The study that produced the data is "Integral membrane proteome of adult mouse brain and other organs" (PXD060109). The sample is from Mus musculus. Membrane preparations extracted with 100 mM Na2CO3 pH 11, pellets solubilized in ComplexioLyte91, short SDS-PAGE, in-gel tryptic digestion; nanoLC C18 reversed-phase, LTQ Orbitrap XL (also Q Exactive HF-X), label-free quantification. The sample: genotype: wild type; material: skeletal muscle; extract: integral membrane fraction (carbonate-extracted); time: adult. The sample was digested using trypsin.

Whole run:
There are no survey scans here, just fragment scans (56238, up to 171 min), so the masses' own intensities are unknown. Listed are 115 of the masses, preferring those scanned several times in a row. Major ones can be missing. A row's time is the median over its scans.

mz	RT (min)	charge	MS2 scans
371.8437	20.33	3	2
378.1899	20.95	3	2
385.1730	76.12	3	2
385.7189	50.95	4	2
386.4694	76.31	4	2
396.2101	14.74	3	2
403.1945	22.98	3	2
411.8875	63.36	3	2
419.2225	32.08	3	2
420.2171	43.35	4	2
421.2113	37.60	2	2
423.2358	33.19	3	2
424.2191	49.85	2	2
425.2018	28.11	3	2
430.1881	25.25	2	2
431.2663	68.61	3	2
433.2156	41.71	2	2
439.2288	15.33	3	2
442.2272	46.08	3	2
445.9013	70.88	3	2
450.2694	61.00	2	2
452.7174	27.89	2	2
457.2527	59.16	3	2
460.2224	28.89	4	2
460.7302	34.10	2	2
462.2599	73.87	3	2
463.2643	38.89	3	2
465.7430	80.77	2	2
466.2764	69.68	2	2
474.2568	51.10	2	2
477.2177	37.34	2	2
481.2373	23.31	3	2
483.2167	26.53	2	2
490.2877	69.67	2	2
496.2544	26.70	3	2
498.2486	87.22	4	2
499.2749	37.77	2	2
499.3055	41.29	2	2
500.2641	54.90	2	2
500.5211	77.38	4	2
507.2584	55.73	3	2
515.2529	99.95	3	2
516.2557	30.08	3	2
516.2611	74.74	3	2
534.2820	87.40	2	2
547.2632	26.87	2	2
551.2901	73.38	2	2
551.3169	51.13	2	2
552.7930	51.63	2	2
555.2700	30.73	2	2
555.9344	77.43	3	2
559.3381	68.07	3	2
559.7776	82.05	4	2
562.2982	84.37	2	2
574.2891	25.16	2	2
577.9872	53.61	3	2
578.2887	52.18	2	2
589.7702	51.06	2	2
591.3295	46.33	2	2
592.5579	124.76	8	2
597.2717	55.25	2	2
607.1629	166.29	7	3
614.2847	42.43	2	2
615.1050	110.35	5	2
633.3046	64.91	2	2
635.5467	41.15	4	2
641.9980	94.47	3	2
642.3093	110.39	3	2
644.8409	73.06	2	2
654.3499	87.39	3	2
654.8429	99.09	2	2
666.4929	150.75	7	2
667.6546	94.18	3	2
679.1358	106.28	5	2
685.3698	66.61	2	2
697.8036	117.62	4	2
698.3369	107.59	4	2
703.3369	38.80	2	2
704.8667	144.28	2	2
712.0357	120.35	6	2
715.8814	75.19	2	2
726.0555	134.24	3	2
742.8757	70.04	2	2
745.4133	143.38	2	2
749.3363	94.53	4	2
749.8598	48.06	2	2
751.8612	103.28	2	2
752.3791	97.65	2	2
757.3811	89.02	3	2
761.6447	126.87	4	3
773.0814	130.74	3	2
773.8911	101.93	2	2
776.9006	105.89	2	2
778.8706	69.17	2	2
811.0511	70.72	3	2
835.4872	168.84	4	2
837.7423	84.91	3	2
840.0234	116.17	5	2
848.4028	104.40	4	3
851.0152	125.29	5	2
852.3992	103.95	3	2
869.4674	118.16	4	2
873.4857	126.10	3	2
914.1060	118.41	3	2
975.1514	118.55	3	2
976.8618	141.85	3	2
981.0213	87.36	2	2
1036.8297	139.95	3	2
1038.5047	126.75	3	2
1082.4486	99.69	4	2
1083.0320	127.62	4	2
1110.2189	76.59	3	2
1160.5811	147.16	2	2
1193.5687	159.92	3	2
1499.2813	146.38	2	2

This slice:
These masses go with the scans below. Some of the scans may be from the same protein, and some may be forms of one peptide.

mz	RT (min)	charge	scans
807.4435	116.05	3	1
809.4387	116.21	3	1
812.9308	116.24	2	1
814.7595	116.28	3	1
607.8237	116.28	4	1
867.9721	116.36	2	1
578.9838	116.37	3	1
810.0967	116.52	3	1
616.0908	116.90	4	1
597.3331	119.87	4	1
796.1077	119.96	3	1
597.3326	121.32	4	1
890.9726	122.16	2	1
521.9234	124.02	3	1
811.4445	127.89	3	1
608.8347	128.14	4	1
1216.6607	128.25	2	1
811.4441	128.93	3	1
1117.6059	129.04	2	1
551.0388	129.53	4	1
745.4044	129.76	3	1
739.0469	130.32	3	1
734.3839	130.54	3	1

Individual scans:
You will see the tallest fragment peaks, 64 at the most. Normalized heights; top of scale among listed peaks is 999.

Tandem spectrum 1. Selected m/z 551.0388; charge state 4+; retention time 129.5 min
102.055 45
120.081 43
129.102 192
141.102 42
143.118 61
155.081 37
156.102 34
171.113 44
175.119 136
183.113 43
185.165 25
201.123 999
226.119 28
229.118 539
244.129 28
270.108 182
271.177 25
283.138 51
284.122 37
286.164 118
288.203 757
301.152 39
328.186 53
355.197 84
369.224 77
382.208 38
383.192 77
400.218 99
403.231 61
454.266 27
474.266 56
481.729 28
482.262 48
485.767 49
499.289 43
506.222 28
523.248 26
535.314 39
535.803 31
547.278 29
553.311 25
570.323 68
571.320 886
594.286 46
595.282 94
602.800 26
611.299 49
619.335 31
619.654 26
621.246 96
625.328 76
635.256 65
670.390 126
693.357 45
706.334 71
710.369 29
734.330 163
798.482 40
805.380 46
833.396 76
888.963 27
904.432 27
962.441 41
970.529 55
Peptide call: unidentified

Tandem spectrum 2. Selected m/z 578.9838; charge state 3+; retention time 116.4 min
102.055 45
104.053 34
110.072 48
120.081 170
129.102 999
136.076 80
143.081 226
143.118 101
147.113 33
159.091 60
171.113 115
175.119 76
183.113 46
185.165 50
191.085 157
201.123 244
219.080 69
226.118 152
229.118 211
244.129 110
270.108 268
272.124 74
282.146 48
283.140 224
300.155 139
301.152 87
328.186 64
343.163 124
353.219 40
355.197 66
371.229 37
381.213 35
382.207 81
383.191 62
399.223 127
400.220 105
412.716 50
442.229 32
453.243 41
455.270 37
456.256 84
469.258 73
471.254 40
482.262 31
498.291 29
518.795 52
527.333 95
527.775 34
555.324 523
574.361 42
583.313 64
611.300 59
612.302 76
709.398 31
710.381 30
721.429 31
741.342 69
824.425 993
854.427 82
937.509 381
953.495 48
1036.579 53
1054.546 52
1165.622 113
Peptide call: ARDIVPGDIVEVAVGD(-18.01)K
P(correct): 0.60
Annotation:
102.055 → immonium E
129.102 → y1-H2O
143.118 → VA-CO internal
147.113 → y1
171.113 → VA internal
201.123 → DI-CO internal
226.118 → y2-H2O
229.118 → DI internal
244.129 → y2
270.108 → PGD internal
282.146 → EVA-H2O internal
283.140 → y3-H2O
300.155 → EVA internal
301.152 → y3
328.186 → DIV internal
382.207 → y4-H2O
383.191 → y4-NH3
399.223 → VEVA internal
400.220 → y4
412.716 → b8^2
453.243 → y5-H2O
456.256 → b4
469.258 → b9^2
471.254 → y5
482.262 → PGDIV internal
518.795 → b10^2
527.333 → a5
555.324 → b5
583.313 → b11^2
611.300 → PGDIVE internal
709.398 → b7
824.425 → b8
937.509 → b9
1036.579 → b10
1165.622 → b11

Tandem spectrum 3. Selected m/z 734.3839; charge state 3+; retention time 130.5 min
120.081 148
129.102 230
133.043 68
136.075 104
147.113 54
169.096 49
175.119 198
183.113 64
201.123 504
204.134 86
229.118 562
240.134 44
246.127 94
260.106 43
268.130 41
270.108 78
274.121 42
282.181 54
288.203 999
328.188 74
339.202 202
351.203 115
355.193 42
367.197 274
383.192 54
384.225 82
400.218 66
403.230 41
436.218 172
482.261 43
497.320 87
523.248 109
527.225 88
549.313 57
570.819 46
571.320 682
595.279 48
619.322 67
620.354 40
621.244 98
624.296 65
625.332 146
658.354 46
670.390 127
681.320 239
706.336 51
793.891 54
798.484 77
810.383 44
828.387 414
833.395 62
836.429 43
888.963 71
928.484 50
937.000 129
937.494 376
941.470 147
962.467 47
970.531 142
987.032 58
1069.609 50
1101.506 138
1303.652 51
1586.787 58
Peptide call: DIVPGDIVEVAVGDKVPADIR plus an aluminium ion in place of three protons (+23.958 Da), site not determined
P(correct): 0.45
Alternatives: DIVPGDIVEVAVGDKVPADLR plus an aluminium ion in place of three protons (+23.958 Da), site not determined (0.45)
Annotation, assuming the first:
169.096 → PA internal
175.119 → y1
201.123 → a2
229.118 → b2
288.203 → y2
328.188 → b3
383.192 → VPAD internal
400.218 → VGDK internal
403.230 → y3
482.261 → b5
570.819 → y11^2
571.320 → y5
620.354 → y12^2
621.244 → b6
670.390 → y6
798.484 → y7
833.395 → b8
888.963 → y17^2
928.484 → y18-H2O^2
937.494 → y18^2
970.531 → y9
987.032 → y19^2
1069.609 → y10

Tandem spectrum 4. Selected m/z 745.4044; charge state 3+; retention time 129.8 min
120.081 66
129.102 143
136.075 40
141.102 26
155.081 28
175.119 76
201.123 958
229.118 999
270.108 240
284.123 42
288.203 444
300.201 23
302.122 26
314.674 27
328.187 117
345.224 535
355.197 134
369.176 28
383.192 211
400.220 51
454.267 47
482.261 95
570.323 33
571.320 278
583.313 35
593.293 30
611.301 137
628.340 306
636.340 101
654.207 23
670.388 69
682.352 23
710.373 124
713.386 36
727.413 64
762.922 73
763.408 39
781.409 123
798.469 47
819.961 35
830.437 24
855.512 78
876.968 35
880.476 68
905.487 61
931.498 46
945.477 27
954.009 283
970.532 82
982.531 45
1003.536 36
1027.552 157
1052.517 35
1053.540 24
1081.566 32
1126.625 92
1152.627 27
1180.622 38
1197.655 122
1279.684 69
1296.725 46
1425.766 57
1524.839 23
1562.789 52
Peptide call: DIVPGDIVEVAVGDK(+57.02)VPADIR
P(correct): 0.35
Alternatives: DIVPGDIVEVAVGDKVPAD(+57.02)IR (0.20); DIVPGDIVEVAVGDKVPAD(+57.02)LR (0.20)
Annotation, assuming the first:
155.081 → PG internal
175.119 → y1
201.123 → a2
229.118 → b2
270.108 → PGD internal
284.123 → PAD internal
288.203 → y2
328.187 → b3
369.176 → VPGD internal
383.192 → PGDI internal
400.220 → DK(+57.02)V internal
454.267 → a5
482.261 → b5
571.320 → y5
611.301 → PGDIVE internal
670.388 → y6
710.373 → b7
713.386 → y13^2
762.922 → y14^2
855.512 → y7
876.968 → y16^2
905.487 → y17^2
954.009 → y18^2
970.532 → y8
1027.552 → y9
1126.625 → y10
1180.622 → y11-NH3
1197.655 → y11
1296.725 → y12
1425.766 → y13
1524.839 → y14

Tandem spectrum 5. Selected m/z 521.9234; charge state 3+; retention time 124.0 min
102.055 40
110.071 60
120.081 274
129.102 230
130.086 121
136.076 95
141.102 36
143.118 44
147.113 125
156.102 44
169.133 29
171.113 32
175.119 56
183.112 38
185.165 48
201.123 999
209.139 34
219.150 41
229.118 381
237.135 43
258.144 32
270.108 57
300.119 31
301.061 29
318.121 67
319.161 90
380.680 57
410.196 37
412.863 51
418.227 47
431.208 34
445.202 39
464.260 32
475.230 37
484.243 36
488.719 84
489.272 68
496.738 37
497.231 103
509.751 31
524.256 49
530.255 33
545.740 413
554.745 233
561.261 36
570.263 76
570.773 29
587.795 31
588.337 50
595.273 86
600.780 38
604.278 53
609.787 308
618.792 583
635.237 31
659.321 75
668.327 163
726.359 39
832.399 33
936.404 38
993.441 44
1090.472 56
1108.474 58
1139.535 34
Peptide call: DIVPGDIVEVAVGDK and a calcium ion in place of two protons (+37.947 Da), position not fixed by the fragments
P(correct): 0.90
Annotation:
129.102 → y1-H2O
130.086 → y1-NH3
143.118 → VA-CO internal
147.113 → y1
171.113 → VA internal
201.123 → a2
229.118 → b2
270.108 → PGD internal
319.161 → y3
412.863 → y12^3
418.227 → y4
484.243 → y9^2
561.261 → y11-H2O^2
570.263 → y11^2
588.337 → y6
609.787 → y12-H2O^2
618.792 → y12^2
659.321 → y13-H2O^2
668.327 → y13^2
1139.535 → y11

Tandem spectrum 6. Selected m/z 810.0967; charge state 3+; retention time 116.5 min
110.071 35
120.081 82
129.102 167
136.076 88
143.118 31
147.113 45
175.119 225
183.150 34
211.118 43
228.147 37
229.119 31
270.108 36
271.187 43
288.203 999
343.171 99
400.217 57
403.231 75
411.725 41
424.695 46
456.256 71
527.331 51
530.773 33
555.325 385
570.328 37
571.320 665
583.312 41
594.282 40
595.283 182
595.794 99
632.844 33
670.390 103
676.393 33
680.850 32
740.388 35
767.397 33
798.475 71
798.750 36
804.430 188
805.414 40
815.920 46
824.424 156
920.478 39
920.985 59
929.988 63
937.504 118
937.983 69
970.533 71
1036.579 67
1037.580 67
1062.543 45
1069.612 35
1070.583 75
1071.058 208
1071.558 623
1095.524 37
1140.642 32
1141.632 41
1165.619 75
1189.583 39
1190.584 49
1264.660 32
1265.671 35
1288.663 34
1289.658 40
Peptide call: not identified

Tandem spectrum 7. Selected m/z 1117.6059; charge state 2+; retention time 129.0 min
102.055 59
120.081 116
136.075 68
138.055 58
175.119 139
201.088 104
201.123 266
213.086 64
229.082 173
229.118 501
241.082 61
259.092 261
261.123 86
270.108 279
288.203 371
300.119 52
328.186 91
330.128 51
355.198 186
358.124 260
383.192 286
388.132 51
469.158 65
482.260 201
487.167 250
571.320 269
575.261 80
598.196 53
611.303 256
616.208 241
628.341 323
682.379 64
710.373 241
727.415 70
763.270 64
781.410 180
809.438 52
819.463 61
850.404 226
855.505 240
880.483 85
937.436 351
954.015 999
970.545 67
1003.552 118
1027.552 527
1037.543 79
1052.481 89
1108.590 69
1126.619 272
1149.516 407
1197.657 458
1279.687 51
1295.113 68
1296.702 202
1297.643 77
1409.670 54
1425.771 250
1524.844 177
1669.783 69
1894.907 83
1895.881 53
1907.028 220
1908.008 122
Peptide call: DIVPGDIVEVAVGDKVPAD(+57.02)IR
P(correct): 0.30
Alternatives: DIVPGDIVEVAVGDKVPAD(+57.02)LR (0.30); DIVPGDIVEVAVGDK(+57.02)VPADIR (0.10)
Annotation, assuming the first:
102.055 → immonium E
175.119 → y1
201.123 → a2
229.118 → b2
270.108 → PGD internal
288.203 → y2
328.186 → b3
383.192 → PGDI internal
482.260 → b5
611.303 → PGDIVE internal
628.341 → y5
682.379 → a7
710.373 → b7
727.415 → y6
809.438 → b8
819.463 → y15^2
855.505 → y7
954.015 → y18^2
1003.552 → y19^2
1027.552 → y9
1037.543 → b10
1108.590 → b11
1126.619 → y10
1197.657 → y11
1279.687 → y12-NH3
1425.771 → y13
1524.844 → y14
1907.028 → y18

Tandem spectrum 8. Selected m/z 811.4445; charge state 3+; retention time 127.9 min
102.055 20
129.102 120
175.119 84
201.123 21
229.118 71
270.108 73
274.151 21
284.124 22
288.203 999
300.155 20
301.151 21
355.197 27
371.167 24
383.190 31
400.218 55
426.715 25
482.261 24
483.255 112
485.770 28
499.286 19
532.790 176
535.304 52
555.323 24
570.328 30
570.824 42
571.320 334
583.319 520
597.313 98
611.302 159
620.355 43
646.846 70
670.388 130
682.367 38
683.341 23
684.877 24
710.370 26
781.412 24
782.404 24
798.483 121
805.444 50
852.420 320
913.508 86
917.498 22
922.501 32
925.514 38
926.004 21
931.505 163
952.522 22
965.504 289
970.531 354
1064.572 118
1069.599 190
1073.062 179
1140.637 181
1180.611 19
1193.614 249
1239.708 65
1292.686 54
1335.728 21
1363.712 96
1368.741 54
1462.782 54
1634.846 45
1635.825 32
Peptide call: (+27.99)-ARDIVPGDIVEVAVGDKVPADIR
P(correct): 0.20
Alternatives: (+27.99)-ARDIVPGDIVEVAVGDKVPADLR (0.20)
Annotation, assuming the first:
102.055 → immonium E
175.119 → y1
201.123 → DI-CO internal
229.118 → DI internal
270.108 → PGD internal
284.124 → PAD internal
288.203 → y2
300.155 → EVA internal
301.151 → GDK internal
371.167 → b3
383.190 → PGDI internal
400.218 → VGDK internal
426.715 → b8^2
482.261 → PGDIV internal
483.255 → b9^2
485.770 → y9^2
532.790 → b10^2
535.304 → y10^2
555.323 → a5
570.824 → y11^2
571.320 → y5
583.319 → b5
597.313 → b11^2
611.302 → PGDIVE internal
620.355 → y12^2
646.846 → b12^2
670.388 → y6
682.367 → b13^2
684.877 → y13^2
798.483 → y7
805.444 → precursor-H2O^3
852.420 → b8
913.508 → y8
922.501 → b18-H2O^2
931.505 → b18^2
952.522 → y9-H2O
965.504 → b9
970.531 → y9
1064.572 → b10
1069.599 → y10
1073.062 → b21^2
1140.637 → y11
1193.614 → b11
1239.708 → y12
1292.686 → b12
1335.728 → a13
1363.712 → b13
1368.741 → y13
1462.782 → b14
1634.846 → b16

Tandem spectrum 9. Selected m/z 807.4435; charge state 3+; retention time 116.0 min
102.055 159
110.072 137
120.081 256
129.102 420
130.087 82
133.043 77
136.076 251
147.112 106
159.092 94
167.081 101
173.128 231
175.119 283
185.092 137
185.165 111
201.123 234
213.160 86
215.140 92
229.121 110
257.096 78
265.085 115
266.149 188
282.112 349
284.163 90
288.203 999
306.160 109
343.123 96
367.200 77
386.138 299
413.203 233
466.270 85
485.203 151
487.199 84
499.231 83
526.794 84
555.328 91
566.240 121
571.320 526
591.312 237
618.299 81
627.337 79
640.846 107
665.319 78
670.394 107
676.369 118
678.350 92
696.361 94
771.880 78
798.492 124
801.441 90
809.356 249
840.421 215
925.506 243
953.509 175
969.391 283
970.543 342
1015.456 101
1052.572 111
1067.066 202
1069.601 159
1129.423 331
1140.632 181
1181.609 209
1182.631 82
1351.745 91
Peptide call: ARDIVP(+15.99)GDIVEVAVGDKVPADIR
P(correct): 0.35
Alternatives: ARDIVP(+15.99)GDIVEVAVGDKVPADLR (0.35)
Annotation, assuming the first:
102.055 → immonium E
175.119 → y1
185.165 → IV-CO internal
213.160 → IV internal
229.121 → y4-NH3^2
288.203 → y2
526.794 → b10^2
555.328 → b5
571.320 → y5
591.312 → b11^2
640.846 → b12^2
670.394 → y6
676.369 → b13^2
798.492 → y7
801.441 → precursor-H2O^3
840.421 → b8
925.506 → b18^2
953.509 → b9
970.543 → y9
1052.572 → b10
1067.066 → b21^2
1069.601 → y10
1140.632 → y11
1181.609 → b11
1351.745 → b13

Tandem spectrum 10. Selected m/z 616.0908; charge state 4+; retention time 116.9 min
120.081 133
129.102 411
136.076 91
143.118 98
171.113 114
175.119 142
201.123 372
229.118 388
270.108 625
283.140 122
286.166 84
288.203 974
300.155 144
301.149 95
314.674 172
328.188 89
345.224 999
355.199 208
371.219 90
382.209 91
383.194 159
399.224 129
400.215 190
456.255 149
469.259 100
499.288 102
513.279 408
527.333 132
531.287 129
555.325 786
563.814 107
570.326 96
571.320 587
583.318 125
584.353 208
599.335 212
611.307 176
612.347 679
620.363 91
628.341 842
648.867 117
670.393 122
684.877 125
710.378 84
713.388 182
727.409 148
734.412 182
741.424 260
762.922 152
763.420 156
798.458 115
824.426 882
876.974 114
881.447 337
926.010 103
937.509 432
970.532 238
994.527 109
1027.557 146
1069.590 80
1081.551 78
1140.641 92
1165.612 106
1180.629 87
Peptide call: ARDIVPGDIVEVAVGDKVPAD(+57.02)IR
P(correct): 0.35
Alternatives: ARDIVPGDIVEVAVGDKVPAD(+57.02)LR (0.35)
Annotation, assuming the first:
143.118 → VA-CO internal
171.113 → VA internal
175.119 → y1
201.123 → DI-CO internal
229.118 → DI internal
270.108 → PGD internal
288.203 → y2
300.155 → EVA internal
301.149 → GDK internal
314.674 → y5^2
328.188 → DIV internal
355.199 → b7^2
383.194 → PGDI internal
399.224 → VEVA internal
456.255 → b4
469.259 → b9^2
513.279 → y4-H2O
527.333 → a5
531.287 → y4
555.325 → b5
563.814 → y10^2
583.318 → b11^2
599.335 → y11^2
611.307 → PGDIVE internal
628.341 → y5
648.867 → y12^2
710.378 → y6-NH3
713.388 → y13^2
727.409 → y6
762.922 → y14^2
763.420 → y14^2 13C
824.426 → b8
876.974 → y16^2
937.509 → b9
970.532 → y8
1027.557 → y9
1165.612 → b11
1180.629 → y11-NH3

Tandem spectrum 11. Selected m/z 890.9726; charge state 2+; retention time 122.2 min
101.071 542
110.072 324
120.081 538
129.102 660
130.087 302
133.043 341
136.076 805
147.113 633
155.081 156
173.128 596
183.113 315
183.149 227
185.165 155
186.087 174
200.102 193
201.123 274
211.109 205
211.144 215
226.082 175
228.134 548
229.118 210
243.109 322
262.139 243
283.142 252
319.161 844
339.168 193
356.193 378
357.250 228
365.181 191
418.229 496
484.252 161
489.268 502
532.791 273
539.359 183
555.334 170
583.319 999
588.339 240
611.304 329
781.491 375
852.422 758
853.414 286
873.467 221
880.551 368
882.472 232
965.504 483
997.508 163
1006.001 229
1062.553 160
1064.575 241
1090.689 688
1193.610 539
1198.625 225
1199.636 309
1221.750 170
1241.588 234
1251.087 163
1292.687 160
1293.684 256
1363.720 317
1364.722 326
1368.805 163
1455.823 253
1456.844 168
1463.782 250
Peptide call: (+27.99)-ARDIVPGDIVEVAVGDK
P(correct): 0.30
Annotation:
129.102 → y1-H2O
130.087 → y1-NH3
147.113 → y1
228.134 → AVG internal
262.139 → y2
319.161 → y3
418.229 → y4
484.252 → b4
489.268 → y5
532.791 → b10^2
583.319 → b5
588.339 → y6
611.304 → PGDIVE internal
852.422 → b8
965.504 → b9
1064.575 → b10
1193.610 → b11
1198.625 → y12
1199.636 → y12 13C
1292.687 → b12
1363.720 → b13
1364.722 → b13 13C

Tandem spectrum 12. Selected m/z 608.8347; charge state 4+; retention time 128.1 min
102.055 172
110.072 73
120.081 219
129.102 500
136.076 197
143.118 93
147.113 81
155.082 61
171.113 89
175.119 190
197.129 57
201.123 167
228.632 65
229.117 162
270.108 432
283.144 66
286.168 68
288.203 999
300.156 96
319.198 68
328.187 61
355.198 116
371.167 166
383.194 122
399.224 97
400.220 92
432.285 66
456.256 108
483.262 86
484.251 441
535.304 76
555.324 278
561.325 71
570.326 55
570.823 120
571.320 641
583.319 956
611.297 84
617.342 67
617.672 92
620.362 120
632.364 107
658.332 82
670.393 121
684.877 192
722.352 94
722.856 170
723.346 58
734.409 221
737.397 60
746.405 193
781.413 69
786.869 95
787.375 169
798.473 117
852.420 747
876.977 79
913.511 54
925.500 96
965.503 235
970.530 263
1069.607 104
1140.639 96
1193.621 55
Peptide call: (+27.99)-ARDIVPGDIVEVAVGDKVPADIR
P(correct): 0.40
Alternatives: (+27.99)-ARDIVPGDIVEVAVGDKVPADLR (0.40)
Annotation, assuming the first:
102.055 → immonium E
143.118 → VA-CO internal
155.082 → PG internal
171.113 → VA internal
175.119 → y1
197.129 → VP internal
201.123 → DI-CO internal
228.632 → y4-H2O^2
229.117 → DI internal
270.108 → PGD internal
286.168 → y5^2
288.203 → y2
300.156 → EVA internal
328.187 → DIV internal
371.167 → b3
383.194 → PGDI internal
399.224 → VEVA internal
400.220 → VGDK internal
456.256 → y4-H2O
483.262 → b9^2
484.251 → b4
535.304 → y10^2
555.324 → a5
570.823 → y11^2
571.320 → y5
583.319 → b5
617.342 → y18^3
617.672 → y18^3 13C
620.362 → y12^2
670.393 → y6
684.877 → y13^2
734.409 → y14^2
737.397 → b7
798.473 → y7
852.420 → b8
876.977 → y17^2
913.511 → y8
925.500 → y18^2
965.503 → b9
970.530 → y9
1069.607 → y10
1140.639 → y11
1193.621 → b11

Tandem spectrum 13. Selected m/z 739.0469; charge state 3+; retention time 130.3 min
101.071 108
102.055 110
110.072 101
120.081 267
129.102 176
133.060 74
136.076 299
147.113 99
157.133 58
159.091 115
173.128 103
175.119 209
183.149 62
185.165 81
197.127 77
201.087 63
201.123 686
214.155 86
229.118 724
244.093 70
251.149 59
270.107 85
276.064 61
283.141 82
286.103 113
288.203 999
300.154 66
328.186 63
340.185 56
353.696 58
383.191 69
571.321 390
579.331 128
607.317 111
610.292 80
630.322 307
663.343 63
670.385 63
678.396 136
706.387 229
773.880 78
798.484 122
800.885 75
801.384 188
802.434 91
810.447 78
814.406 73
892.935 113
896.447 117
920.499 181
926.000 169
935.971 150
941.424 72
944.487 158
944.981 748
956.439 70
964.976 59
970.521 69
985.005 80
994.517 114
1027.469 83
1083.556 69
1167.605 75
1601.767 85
Peptide call: DIVPGDIVEVAVGDKVPADIR with a calcium ion in place of two protons (+37.947 Da); the site is not settled
P(correct): 0.20
Alternatives: DIVPGDIVEVAVGDKVPADLR + a calcium ion in place of two protons (+37.947 Da) (site open) (0.20)
Annotation, assuming the first:
175.119 → y1
201.123 → a2
229.118 → b2
270.107 → PGD internal
288.203 → y2
300.154 → ADI internal
328.186 → b3
383.191 → PGDI internal
571.321 → y5
670.385 → y6
798.484 → y7
814.406 → b16-NH3^2
935.971 → y18-NH3^2
944.487 → y18^2
970.521 → y9
985.005 → y19-H2O^2

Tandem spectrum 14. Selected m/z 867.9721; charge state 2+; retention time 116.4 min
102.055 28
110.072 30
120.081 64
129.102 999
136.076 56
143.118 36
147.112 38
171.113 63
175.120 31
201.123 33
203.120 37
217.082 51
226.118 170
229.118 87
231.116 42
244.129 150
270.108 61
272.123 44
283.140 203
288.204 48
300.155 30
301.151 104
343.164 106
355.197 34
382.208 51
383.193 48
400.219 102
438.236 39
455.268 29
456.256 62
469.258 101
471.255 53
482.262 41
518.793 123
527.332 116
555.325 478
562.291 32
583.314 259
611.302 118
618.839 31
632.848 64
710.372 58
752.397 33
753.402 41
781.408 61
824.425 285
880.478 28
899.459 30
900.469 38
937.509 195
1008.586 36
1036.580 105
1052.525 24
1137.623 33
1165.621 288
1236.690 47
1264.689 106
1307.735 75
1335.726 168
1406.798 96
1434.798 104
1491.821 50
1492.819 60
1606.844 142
Peptide call: ARDIVPGDIVEVAVGD(-18.01)K
P(correct): 0.30
Annotation:
102.055 → immonium E
129.102 → y1-H2O
143.118 → VA-CO internal
147.112 → y1
171.113 → VA internal
201.123 → DI-CO internal
226.118 → y2-H2O
229.118 → DI internal
244.129 → y2
270.108 → PGD internal
283.140 → y3-H2O
300.155 → EVA internal
301.151 → y3
382.208 → y4-H2O
383.193 → y4-NH3
400.219 → y4
456.256 → b4
469.258 → b9^2
471.255 → y5
482.262 → PGDIV internal
518.793 → b10^2
527.332 → a5
555.325 → b5
583.314 → b11^2
611.302 → PGDIVE internal
632.848 → b12^2
781.408 → y8-NH3
824.425 → b8
937.509 → b9
1008.586 → a10
1036.580 → b10
1137.623 → a11
1165.621 → b11
1236.690 → a12
1264.689 → b12
1307.735 → a13
1335.726 → b13
1406.798 → a14
1434.798 → b14
1491.821 → b15
1492.819 → b15 13C

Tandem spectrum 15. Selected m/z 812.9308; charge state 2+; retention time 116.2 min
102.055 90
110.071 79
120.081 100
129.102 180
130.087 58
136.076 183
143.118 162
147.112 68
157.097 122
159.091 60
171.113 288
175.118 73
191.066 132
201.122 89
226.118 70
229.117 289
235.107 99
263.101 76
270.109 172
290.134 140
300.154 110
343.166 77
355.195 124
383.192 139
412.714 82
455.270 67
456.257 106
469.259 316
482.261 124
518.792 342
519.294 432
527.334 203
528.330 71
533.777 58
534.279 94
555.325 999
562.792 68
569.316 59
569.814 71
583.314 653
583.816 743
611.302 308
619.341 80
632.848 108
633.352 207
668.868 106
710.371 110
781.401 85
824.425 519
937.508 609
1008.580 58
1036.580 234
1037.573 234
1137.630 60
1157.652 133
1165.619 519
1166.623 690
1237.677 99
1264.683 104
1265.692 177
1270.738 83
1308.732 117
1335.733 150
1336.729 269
Peptide call: ARDIVPGDIVEVAVGD
P(correct): 0.99
Annotation:
102.055 → immonium E
129.102 → VG-CO internal
143.118 → VA-CO internal
157.097 → VG internal
171.113 → VA internal
191.066 → y2
201.122 → DI-CO internal
229.117 → DI internal
270.109 → PGD internal
290.134 → y3
300.154 → EVA internal
383.192 → PGDI internal
412.714 → b8^2
456.257 → b4
469.259 → b9^2
482.261 → PGDIV internal
518.792 → b10^2
519.294 → b10^2 13C
555.325 → b5
583.314 → b11^2
583.816 → b11^2 13C
611.302 → PGDIVE internal
632.848 → b12^2
824.425 → b8
937.508 → b9
1008.580 → a10
1036.580 → b10
1137.630 → a11
1165.619 → b11
1166.623 → b11 13C
1264.683 → b12
1335.733 → b13

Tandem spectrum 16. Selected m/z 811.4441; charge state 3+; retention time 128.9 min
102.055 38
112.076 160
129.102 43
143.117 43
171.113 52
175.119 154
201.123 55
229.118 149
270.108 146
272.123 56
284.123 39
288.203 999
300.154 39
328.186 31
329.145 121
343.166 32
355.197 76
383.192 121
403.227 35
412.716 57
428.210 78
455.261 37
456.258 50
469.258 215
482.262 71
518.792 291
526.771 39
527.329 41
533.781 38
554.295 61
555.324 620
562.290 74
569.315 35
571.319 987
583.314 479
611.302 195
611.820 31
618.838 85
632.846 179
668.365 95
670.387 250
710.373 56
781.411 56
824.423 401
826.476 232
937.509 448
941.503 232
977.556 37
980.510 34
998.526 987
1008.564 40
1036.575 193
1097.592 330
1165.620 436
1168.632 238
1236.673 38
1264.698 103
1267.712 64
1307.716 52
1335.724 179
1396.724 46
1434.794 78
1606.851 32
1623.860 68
Peptide call: ARDIVPGDIVEVAVGDK(+27.99)VPADIR
P(correct): 0.45
Alternatives: ARDIVPGDIVEVAVGDK(+27.99)VPADLR (0.45)
Annotation, assuming the first:
102.055 → immonium E
143.117 → VA-CO internal
171.113 → VA internal
175.119 → y1
201.123 → DI-CO internal
229.118 → DI internal
270.108 → PGD internal
272.123 → DK(+27.99) internal
284.123 → PAD internal
288.203 → y2
300.154 → EVA internal
328.186 → DIV internal
329.145 → GDK(+27.99) internal
383.192 → PGDI internal
403.227 → y3
412.716 → b8^2
428.210 → VGDK(+27.99) internal
456.258 → b4
469.258 → b9^2
482.262 → PGDIV internal
518.792 → b10^2
527.329 → a5
554.295 → y5-NH3
555.324 → b5
571.319 → y5
583.314 → b11^2
611.302 → PGDIVE internal
632.846 → b12^2
668.365 → b13^2
670.387 → y6
824.423 → b8
826.476 → y7
937.509 → b9
941.503 → y8
980.510 → y9-H2O
998.526 → y9
1036.575 → b10
1097.592 → y10
1165.620 → b11
1168.632 → y11
1264.698 → b12
1335.724 → b13
1434.794 → b14
1606.851 → b16

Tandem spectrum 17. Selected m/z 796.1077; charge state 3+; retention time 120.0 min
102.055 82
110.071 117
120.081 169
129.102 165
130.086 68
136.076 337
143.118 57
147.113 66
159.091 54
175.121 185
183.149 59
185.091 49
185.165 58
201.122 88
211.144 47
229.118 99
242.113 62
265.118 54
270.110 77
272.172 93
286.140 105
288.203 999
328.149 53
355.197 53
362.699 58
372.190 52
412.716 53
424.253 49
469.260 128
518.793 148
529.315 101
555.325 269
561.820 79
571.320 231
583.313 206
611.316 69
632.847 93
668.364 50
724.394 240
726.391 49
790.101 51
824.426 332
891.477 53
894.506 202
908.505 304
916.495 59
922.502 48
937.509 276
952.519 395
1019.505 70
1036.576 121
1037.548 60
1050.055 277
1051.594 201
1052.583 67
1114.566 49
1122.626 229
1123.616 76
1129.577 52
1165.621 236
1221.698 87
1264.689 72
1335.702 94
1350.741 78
Peptide call: ARDIVPGDIVEVAVGD(-18.01)KVPADIR
P(correct): 0.45
Alternatives: ARDIVPGDIVEVAVGD(-18.01)KVPADLR (0.45)
Annotation, assuming the first:
102.055 → immonium E
175.121 → y1
201.122 → DI-CO internal
229.118 → DI internal
270.110 → PGD internal
286.140 → GDI internal
288.203 → y2
355.197 → b7^2
412.716 → b8^2
469.260 → b9^2
518.793 → b10^2
555.325 → b5
561.820 → y11^2
571.320 → y5
583.313 → b11^2
632.847 → b12^2
668.364 → b13^2
790.101 → precursor-H2O^3
824.426 → b8
908.505 → b18^2
916.495 → y18^2
937.509 → b9
952.519 → y9
1036.576 → b10
1050.055 → b21^2
1051.594 → y10
1122.626 → y11
1165.621 → b11
1221.698 → y12
1264.689 → b12
1350.741 → y13

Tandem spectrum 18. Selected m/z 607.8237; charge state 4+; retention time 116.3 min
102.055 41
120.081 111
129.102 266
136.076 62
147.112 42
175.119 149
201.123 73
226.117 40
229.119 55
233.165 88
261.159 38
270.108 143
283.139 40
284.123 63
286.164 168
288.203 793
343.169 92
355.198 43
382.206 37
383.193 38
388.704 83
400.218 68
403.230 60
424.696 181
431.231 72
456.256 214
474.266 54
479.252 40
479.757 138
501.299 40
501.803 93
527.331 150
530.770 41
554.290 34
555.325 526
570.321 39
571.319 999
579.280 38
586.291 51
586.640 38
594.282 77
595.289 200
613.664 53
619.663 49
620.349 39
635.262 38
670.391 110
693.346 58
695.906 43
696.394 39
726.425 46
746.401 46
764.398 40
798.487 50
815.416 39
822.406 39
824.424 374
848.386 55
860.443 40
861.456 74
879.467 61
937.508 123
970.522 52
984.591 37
Peptide call: ARDIVPGDIVEVAVGDKVPADIR plus an aluminium ion in place of three protons (+23.958 Da), site not determined
P(correct): 0.45
Alternatives: ARDIVPGDIVEVAVGDKVPADLR + an aluminium ion in place of three protons (+23.958 Da) (site open) (0.45)
Annotation, assuming the first:
175.119 → y1
229.119 → y4-NH3^2
270.108 → PGD internal
284.123 → PAD internal
286.164 → y5^2
288.203 → y2
343.169 → b3
355.198 → b7^2
383.193 → PGDI internal
400.218 → VGDK internal
403.230 → y3
456.256 → b4
474.266 → y4
527.331 → a5
554.290 → y5-NH3
555.325 → b5
571.319 → y5
586.291 → b11-H2O^2
595.289 → b11^2
620.349 → y12^2
635.262 → PGDIVE(+23.96) internal
670.391 → y6
746.401 → y14^2
798.487 → y7
824.424 → b8
860.443 → y16^2
937.508 → b9
970.522 → y9

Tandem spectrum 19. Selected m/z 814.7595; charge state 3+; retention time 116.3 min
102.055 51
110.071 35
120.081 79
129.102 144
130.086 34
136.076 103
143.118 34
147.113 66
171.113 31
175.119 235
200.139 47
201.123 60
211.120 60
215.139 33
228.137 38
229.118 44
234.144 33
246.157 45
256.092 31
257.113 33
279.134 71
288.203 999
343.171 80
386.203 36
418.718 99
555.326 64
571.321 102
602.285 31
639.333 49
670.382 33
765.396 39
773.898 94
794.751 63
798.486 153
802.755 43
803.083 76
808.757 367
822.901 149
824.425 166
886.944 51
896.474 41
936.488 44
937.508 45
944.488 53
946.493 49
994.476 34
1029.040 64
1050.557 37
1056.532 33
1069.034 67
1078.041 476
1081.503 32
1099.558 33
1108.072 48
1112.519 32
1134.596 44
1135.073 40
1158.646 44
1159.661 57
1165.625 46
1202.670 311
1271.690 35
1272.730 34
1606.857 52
Peptide call: ARDIVPGDIVEVAVGDKVPADIR + a calcium ion in place of two protons (+37.947 Da) (site open)
P(correct): 0.45
Alternatives: ARDIVPGDIVEVAVGDKVPADLR with a calcium ion in place of two protons (+37.947 Da); the site is not settled (0.45)
Annotation, assuming the first:
143.118 → VA-CO internal
171.113 → VA internal
175.119 → y1
201.123 → DI-CO internal
211.120 → b2-NH3
228.137 → AVG internal
229.118 → DI internal
288.203 → y2
343.171 → b3
386.203 → y3-NH3
555.326 → b5
571.321 → y5
602.285 → b11^2
670.382 → y6
765.396 → b15^2
798.486 → y7
808.757 → precursor-H2O^3
822.901 → b16^2
824.425 → b8
886.944 → b17^2
896.474 → y8-NH3
936.488 → b18^2
937.508 → b9
944.488 → y18^2
1050.557 → y20^2
1069.034 → b21-H2O^2
1078.041 → b21^2
1099.558 → y21-NH3^2
1108.072 → y21^2
1134.596 → b22^2

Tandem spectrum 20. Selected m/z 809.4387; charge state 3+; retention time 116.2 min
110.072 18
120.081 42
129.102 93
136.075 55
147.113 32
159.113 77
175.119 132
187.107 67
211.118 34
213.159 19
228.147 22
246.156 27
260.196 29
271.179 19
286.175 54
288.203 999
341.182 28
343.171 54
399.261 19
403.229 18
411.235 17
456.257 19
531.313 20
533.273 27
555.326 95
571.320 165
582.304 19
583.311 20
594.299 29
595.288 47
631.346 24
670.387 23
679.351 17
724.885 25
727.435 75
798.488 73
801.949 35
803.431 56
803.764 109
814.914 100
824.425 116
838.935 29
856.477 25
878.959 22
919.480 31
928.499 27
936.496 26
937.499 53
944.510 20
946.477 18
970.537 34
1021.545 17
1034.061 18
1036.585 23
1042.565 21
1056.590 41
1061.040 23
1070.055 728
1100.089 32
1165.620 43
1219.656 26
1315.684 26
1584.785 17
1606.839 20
Peptide call: unassigned

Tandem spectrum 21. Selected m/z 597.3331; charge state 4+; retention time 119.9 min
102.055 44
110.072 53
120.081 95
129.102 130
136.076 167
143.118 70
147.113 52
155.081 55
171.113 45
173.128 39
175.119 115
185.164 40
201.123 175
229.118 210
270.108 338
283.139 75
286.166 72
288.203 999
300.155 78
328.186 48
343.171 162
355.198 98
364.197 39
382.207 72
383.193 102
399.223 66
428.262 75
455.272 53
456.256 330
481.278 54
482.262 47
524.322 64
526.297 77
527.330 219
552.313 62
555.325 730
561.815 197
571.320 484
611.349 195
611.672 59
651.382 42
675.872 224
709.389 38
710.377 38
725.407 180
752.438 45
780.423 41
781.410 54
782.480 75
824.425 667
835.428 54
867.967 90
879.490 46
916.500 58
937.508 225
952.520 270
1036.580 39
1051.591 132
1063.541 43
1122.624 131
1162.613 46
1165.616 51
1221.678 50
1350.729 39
Peptide call: ARDIVPGDIVEVAVGD(-18.01)KVPADIR
P(correct): 0.45
Alternatives: ARDIVPGDIVEVAVGD(-18.01)KVPADLR (0.45)
Annotation, assuming the first:
102.055 → immonium E
143.118 → VA-CO internal
155.081 → PG internal
171.113 → VA internal
175.119 → y1
201.123 → DI-CO internal
229.118 → DI internal
270.108 → PGD internal
283.139 → GD(-18.01)K internal
286.166 → y5^2
288.203 → y2
300.155 → EVA internal
328.186 → DIV internal
343.171 → b3
355.198 → b7^2
382.207 → VGD(-18.01)K internal
383.193 → PGDI internal
399.223 → VEVA internal
428.262 → a4
456.256 → b4
482.262 → PGDIV internal
526.297 → y10^2
527.330 → a5
555.325 → b5
561.815 → y11^2
571.320 → y5
611.349 → y12^2
675.872 → y13^2
709.389 → b7
725.407 → y14^2
824.425 → b8
867.967 → y17^2
916.500 → y18^2
937.508 → b9
952.520 → y9
1036.580 → b10
1051.591 → y10
1122.624 → y11
1165.616 → b11
1221.678 → y12
1350.729 → y13

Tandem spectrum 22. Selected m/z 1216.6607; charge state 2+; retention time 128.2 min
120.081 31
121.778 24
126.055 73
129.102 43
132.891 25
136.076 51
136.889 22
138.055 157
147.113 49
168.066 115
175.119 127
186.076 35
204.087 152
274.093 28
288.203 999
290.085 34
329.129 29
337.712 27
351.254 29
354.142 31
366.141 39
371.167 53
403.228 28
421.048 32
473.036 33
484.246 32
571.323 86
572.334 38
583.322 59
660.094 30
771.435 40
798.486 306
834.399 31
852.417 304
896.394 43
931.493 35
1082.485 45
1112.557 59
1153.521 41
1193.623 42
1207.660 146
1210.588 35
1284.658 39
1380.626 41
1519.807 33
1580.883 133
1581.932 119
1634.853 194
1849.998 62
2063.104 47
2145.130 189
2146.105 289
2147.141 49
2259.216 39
Peptide call: (+27.99)-ARDIVPGDIVEVAVGDKVPADIR
P(correct): 0.45
Alternatives: (+27.99)-ARDIVPGDIVEVAVGDKVPADLR (0.45)
Annotation, assuming the first:
175.119 → y1
288.203 → y2
354.142 → b3-NH3
371.167 → b3
403.228 → y3
484.246 → b4
571.323 → y5
583.322 → b5
798.486 → y7
834.399 → b8-H2O
852.417 → b8
931.493 → b18^2
1193.623 → b11
1207.660 → precursor-H2O^2
1519.807 → b15
1580.883 → y15
1634.853 → b16
1849.998 → y18
2145.130 → b21

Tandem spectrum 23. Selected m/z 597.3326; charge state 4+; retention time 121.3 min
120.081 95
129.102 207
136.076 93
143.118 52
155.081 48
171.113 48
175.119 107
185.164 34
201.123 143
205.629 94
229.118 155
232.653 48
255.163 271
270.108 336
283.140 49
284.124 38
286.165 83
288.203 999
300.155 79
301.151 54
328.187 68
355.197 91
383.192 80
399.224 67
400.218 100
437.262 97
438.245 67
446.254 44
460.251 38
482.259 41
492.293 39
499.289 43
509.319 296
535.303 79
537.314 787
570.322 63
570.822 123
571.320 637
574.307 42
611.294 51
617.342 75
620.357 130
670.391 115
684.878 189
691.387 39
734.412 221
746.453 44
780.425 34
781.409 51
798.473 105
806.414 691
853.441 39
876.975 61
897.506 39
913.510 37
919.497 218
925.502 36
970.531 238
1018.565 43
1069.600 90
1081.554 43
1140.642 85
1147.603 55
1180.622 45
Peptide call: ARD(-18.01)IVPGDIVEVAVGDKVPADIR
P(correct): 0.45
Alternatives: ARD(-18.01)IVPGDIVEVAVGDKVPADLR (0.45)
Annotation, assuming the first:
143.118 → VA-CO internal
155.081 → PG internal
171.113 → VA internal
175.119 → y1
201.123 → DI-CO internal
229.118 → DI internal
270.108 → PGD internal
284.124 → PAD internal
286.165 → y5^2
288.203 → y2
300.155 → EVA internal
301.151 → GDK internal
328.187 → DIV internal
383.192 → PGDI internal
399.224 → VEVA internal
400.218 → VGDK internal
438.245 → b4
460.251 → b9^2
482.259 → PGDIV internal
509.319 → a5
535.303 → y10^2
537.314 → b5
570.822 → y11^2
571.320 → y5
574.307 → b11^2
617.342 → y18^3
620.357 → y12^2
670.391 → y6
684.878 → y13^2
691.387 → b7
734.412 → y14^2
806.414 → b8
876.975 → y17^2
913.510 → y8
919.497 → b9
925.502 → y18^2
970.531 → y9
1018.565 → b10
1069.600 → y10
1140.642 → y11
1147.603 → b11

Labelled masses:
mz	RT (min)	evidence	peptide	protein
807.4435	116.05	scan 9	ARDIVP(+15.99)GDIVEVAVGDKVPADIR (only a guess)	Atp2a1 (or a close relative), if the peptide is right
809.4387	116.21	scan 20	unknown	-
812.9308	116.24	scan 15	ARDIVPGDIVEVAVGD	Atp2a1 (or a close relative)
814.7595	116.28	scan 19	ARDIVPGDIVEVAVGDKVPADIR + a calcium ion in place of two protons (+37.947 Da) (site open) (I or L uncertain)	Atp2a1 (or a close relative)
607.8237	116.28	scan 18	ARDIVPGDIVEVAVGDKVPADIR + an aluminium ion in place of three protons (+23.958 Da) (site open) (I or L uncertain)	Atp2a1 (or a close relative)
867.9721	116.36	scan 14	ARDIVPGDIVEVAVGD(-18.01)K (only a guess)	Atp2a1 (or a close relative), if the peptide is right
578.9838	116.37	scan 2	ARDIVPGDIVEVAVGD(-18.01)K (uncertain)	Atp2a1 (or a close relative), if the peptide is right
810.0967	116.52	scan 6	unknown	-
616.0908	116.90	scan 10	ARDIVPGDIVEVAVGDKVPAD(+57.02)IR (only a guess)	Atp2a1 (or a close relative), if the peptide is right
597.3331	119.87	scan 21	ARDIVPGDIVEVAVGD(-18.01)KVPADIR (I or L uncertain)	Atp2a1 (or a close relative)
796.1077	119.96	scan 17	ARDIVPGDIVEVAVGD(-18.01)KVPADIR (I or L uncertain)	Atp2a1 (or a close relative)
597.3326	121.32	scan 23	ARD(-18.01)IVPGDIVEVAVGDKVPADIR (I or L uncertain)	Atp2a1 (or a close relative)
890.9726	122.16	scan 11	(+27.99)-ARDIVPGDIVEVAVGDK (only a guess)	Atp2a1 (or a close relative), if the peptide is right
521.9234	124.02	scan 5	DIVPGDIVEVAVGDK with a calcium ion in place of two protons (+37.947 Da); the site is not settled	Atp2a1 (or a close relative)
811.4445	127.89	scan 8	(+27.99)-ARDIVPGDIVEVAVGDKVPADIR (only a guess)	Atp2a1 (or a close relative), if the peptide is right
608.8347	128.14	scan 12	(+27.99)-ARDIVPGDIVEVAVGDKVPADIR (I or L uncertain)	Atp2a1 (or a close relative)
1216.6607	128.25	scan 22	(+27.99)-ARDIVPGDIVEVAVGDKVPADIR (I or L uncertain)	Atp2a1 (or a close relative)
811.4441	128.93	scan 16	ARDIVPGDIVEVAVGDK(+27.99)VPADIR (I or L uncertain)	Atp2a1 (or a close relative)
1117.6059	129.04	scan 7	DIVPGDIVEVAVGDKVPAD(+57.02)IR (only a guess)	Atp2a1 (or a close relative), if the peptide is right
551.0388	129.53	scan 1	unknown	-
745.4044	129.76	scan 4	DIVPGDIVEVAVGDK(+57.02)VPADIR (only a guess)	Atp2a1 (or a close relative), if the peptide is right
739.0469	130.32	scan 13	DIVPGDIVEVAVGDKVPADIR + a calcium ion in place of two protons (+37.947 Da) (site open) (only a guess)	Atp2a1 (or a close relative), if the peptide is right
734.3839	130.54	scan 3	DIVPGDIVEVAVGDKVPADIR, carrying an aluminium ion in place of three protons (+23.958 Da) at an undetermined site (I or L uncertain)	Atp2a1 (or a close relative)

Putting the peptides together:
- Scans 3, 5, 12, 15, 16, 17, 18, 19, 21, 22 and 23: 4 peptides of Sarcoplasmic/endoplasmic reticulum calcium ATPase 1 (Atp2a1, Q8R429). These scans cover residues 142-164 of its 994 residues. Each could also come from a close relative. Scans 2, 4, 7, 8, 9, 10, 11, 13 and 14 may belong here too.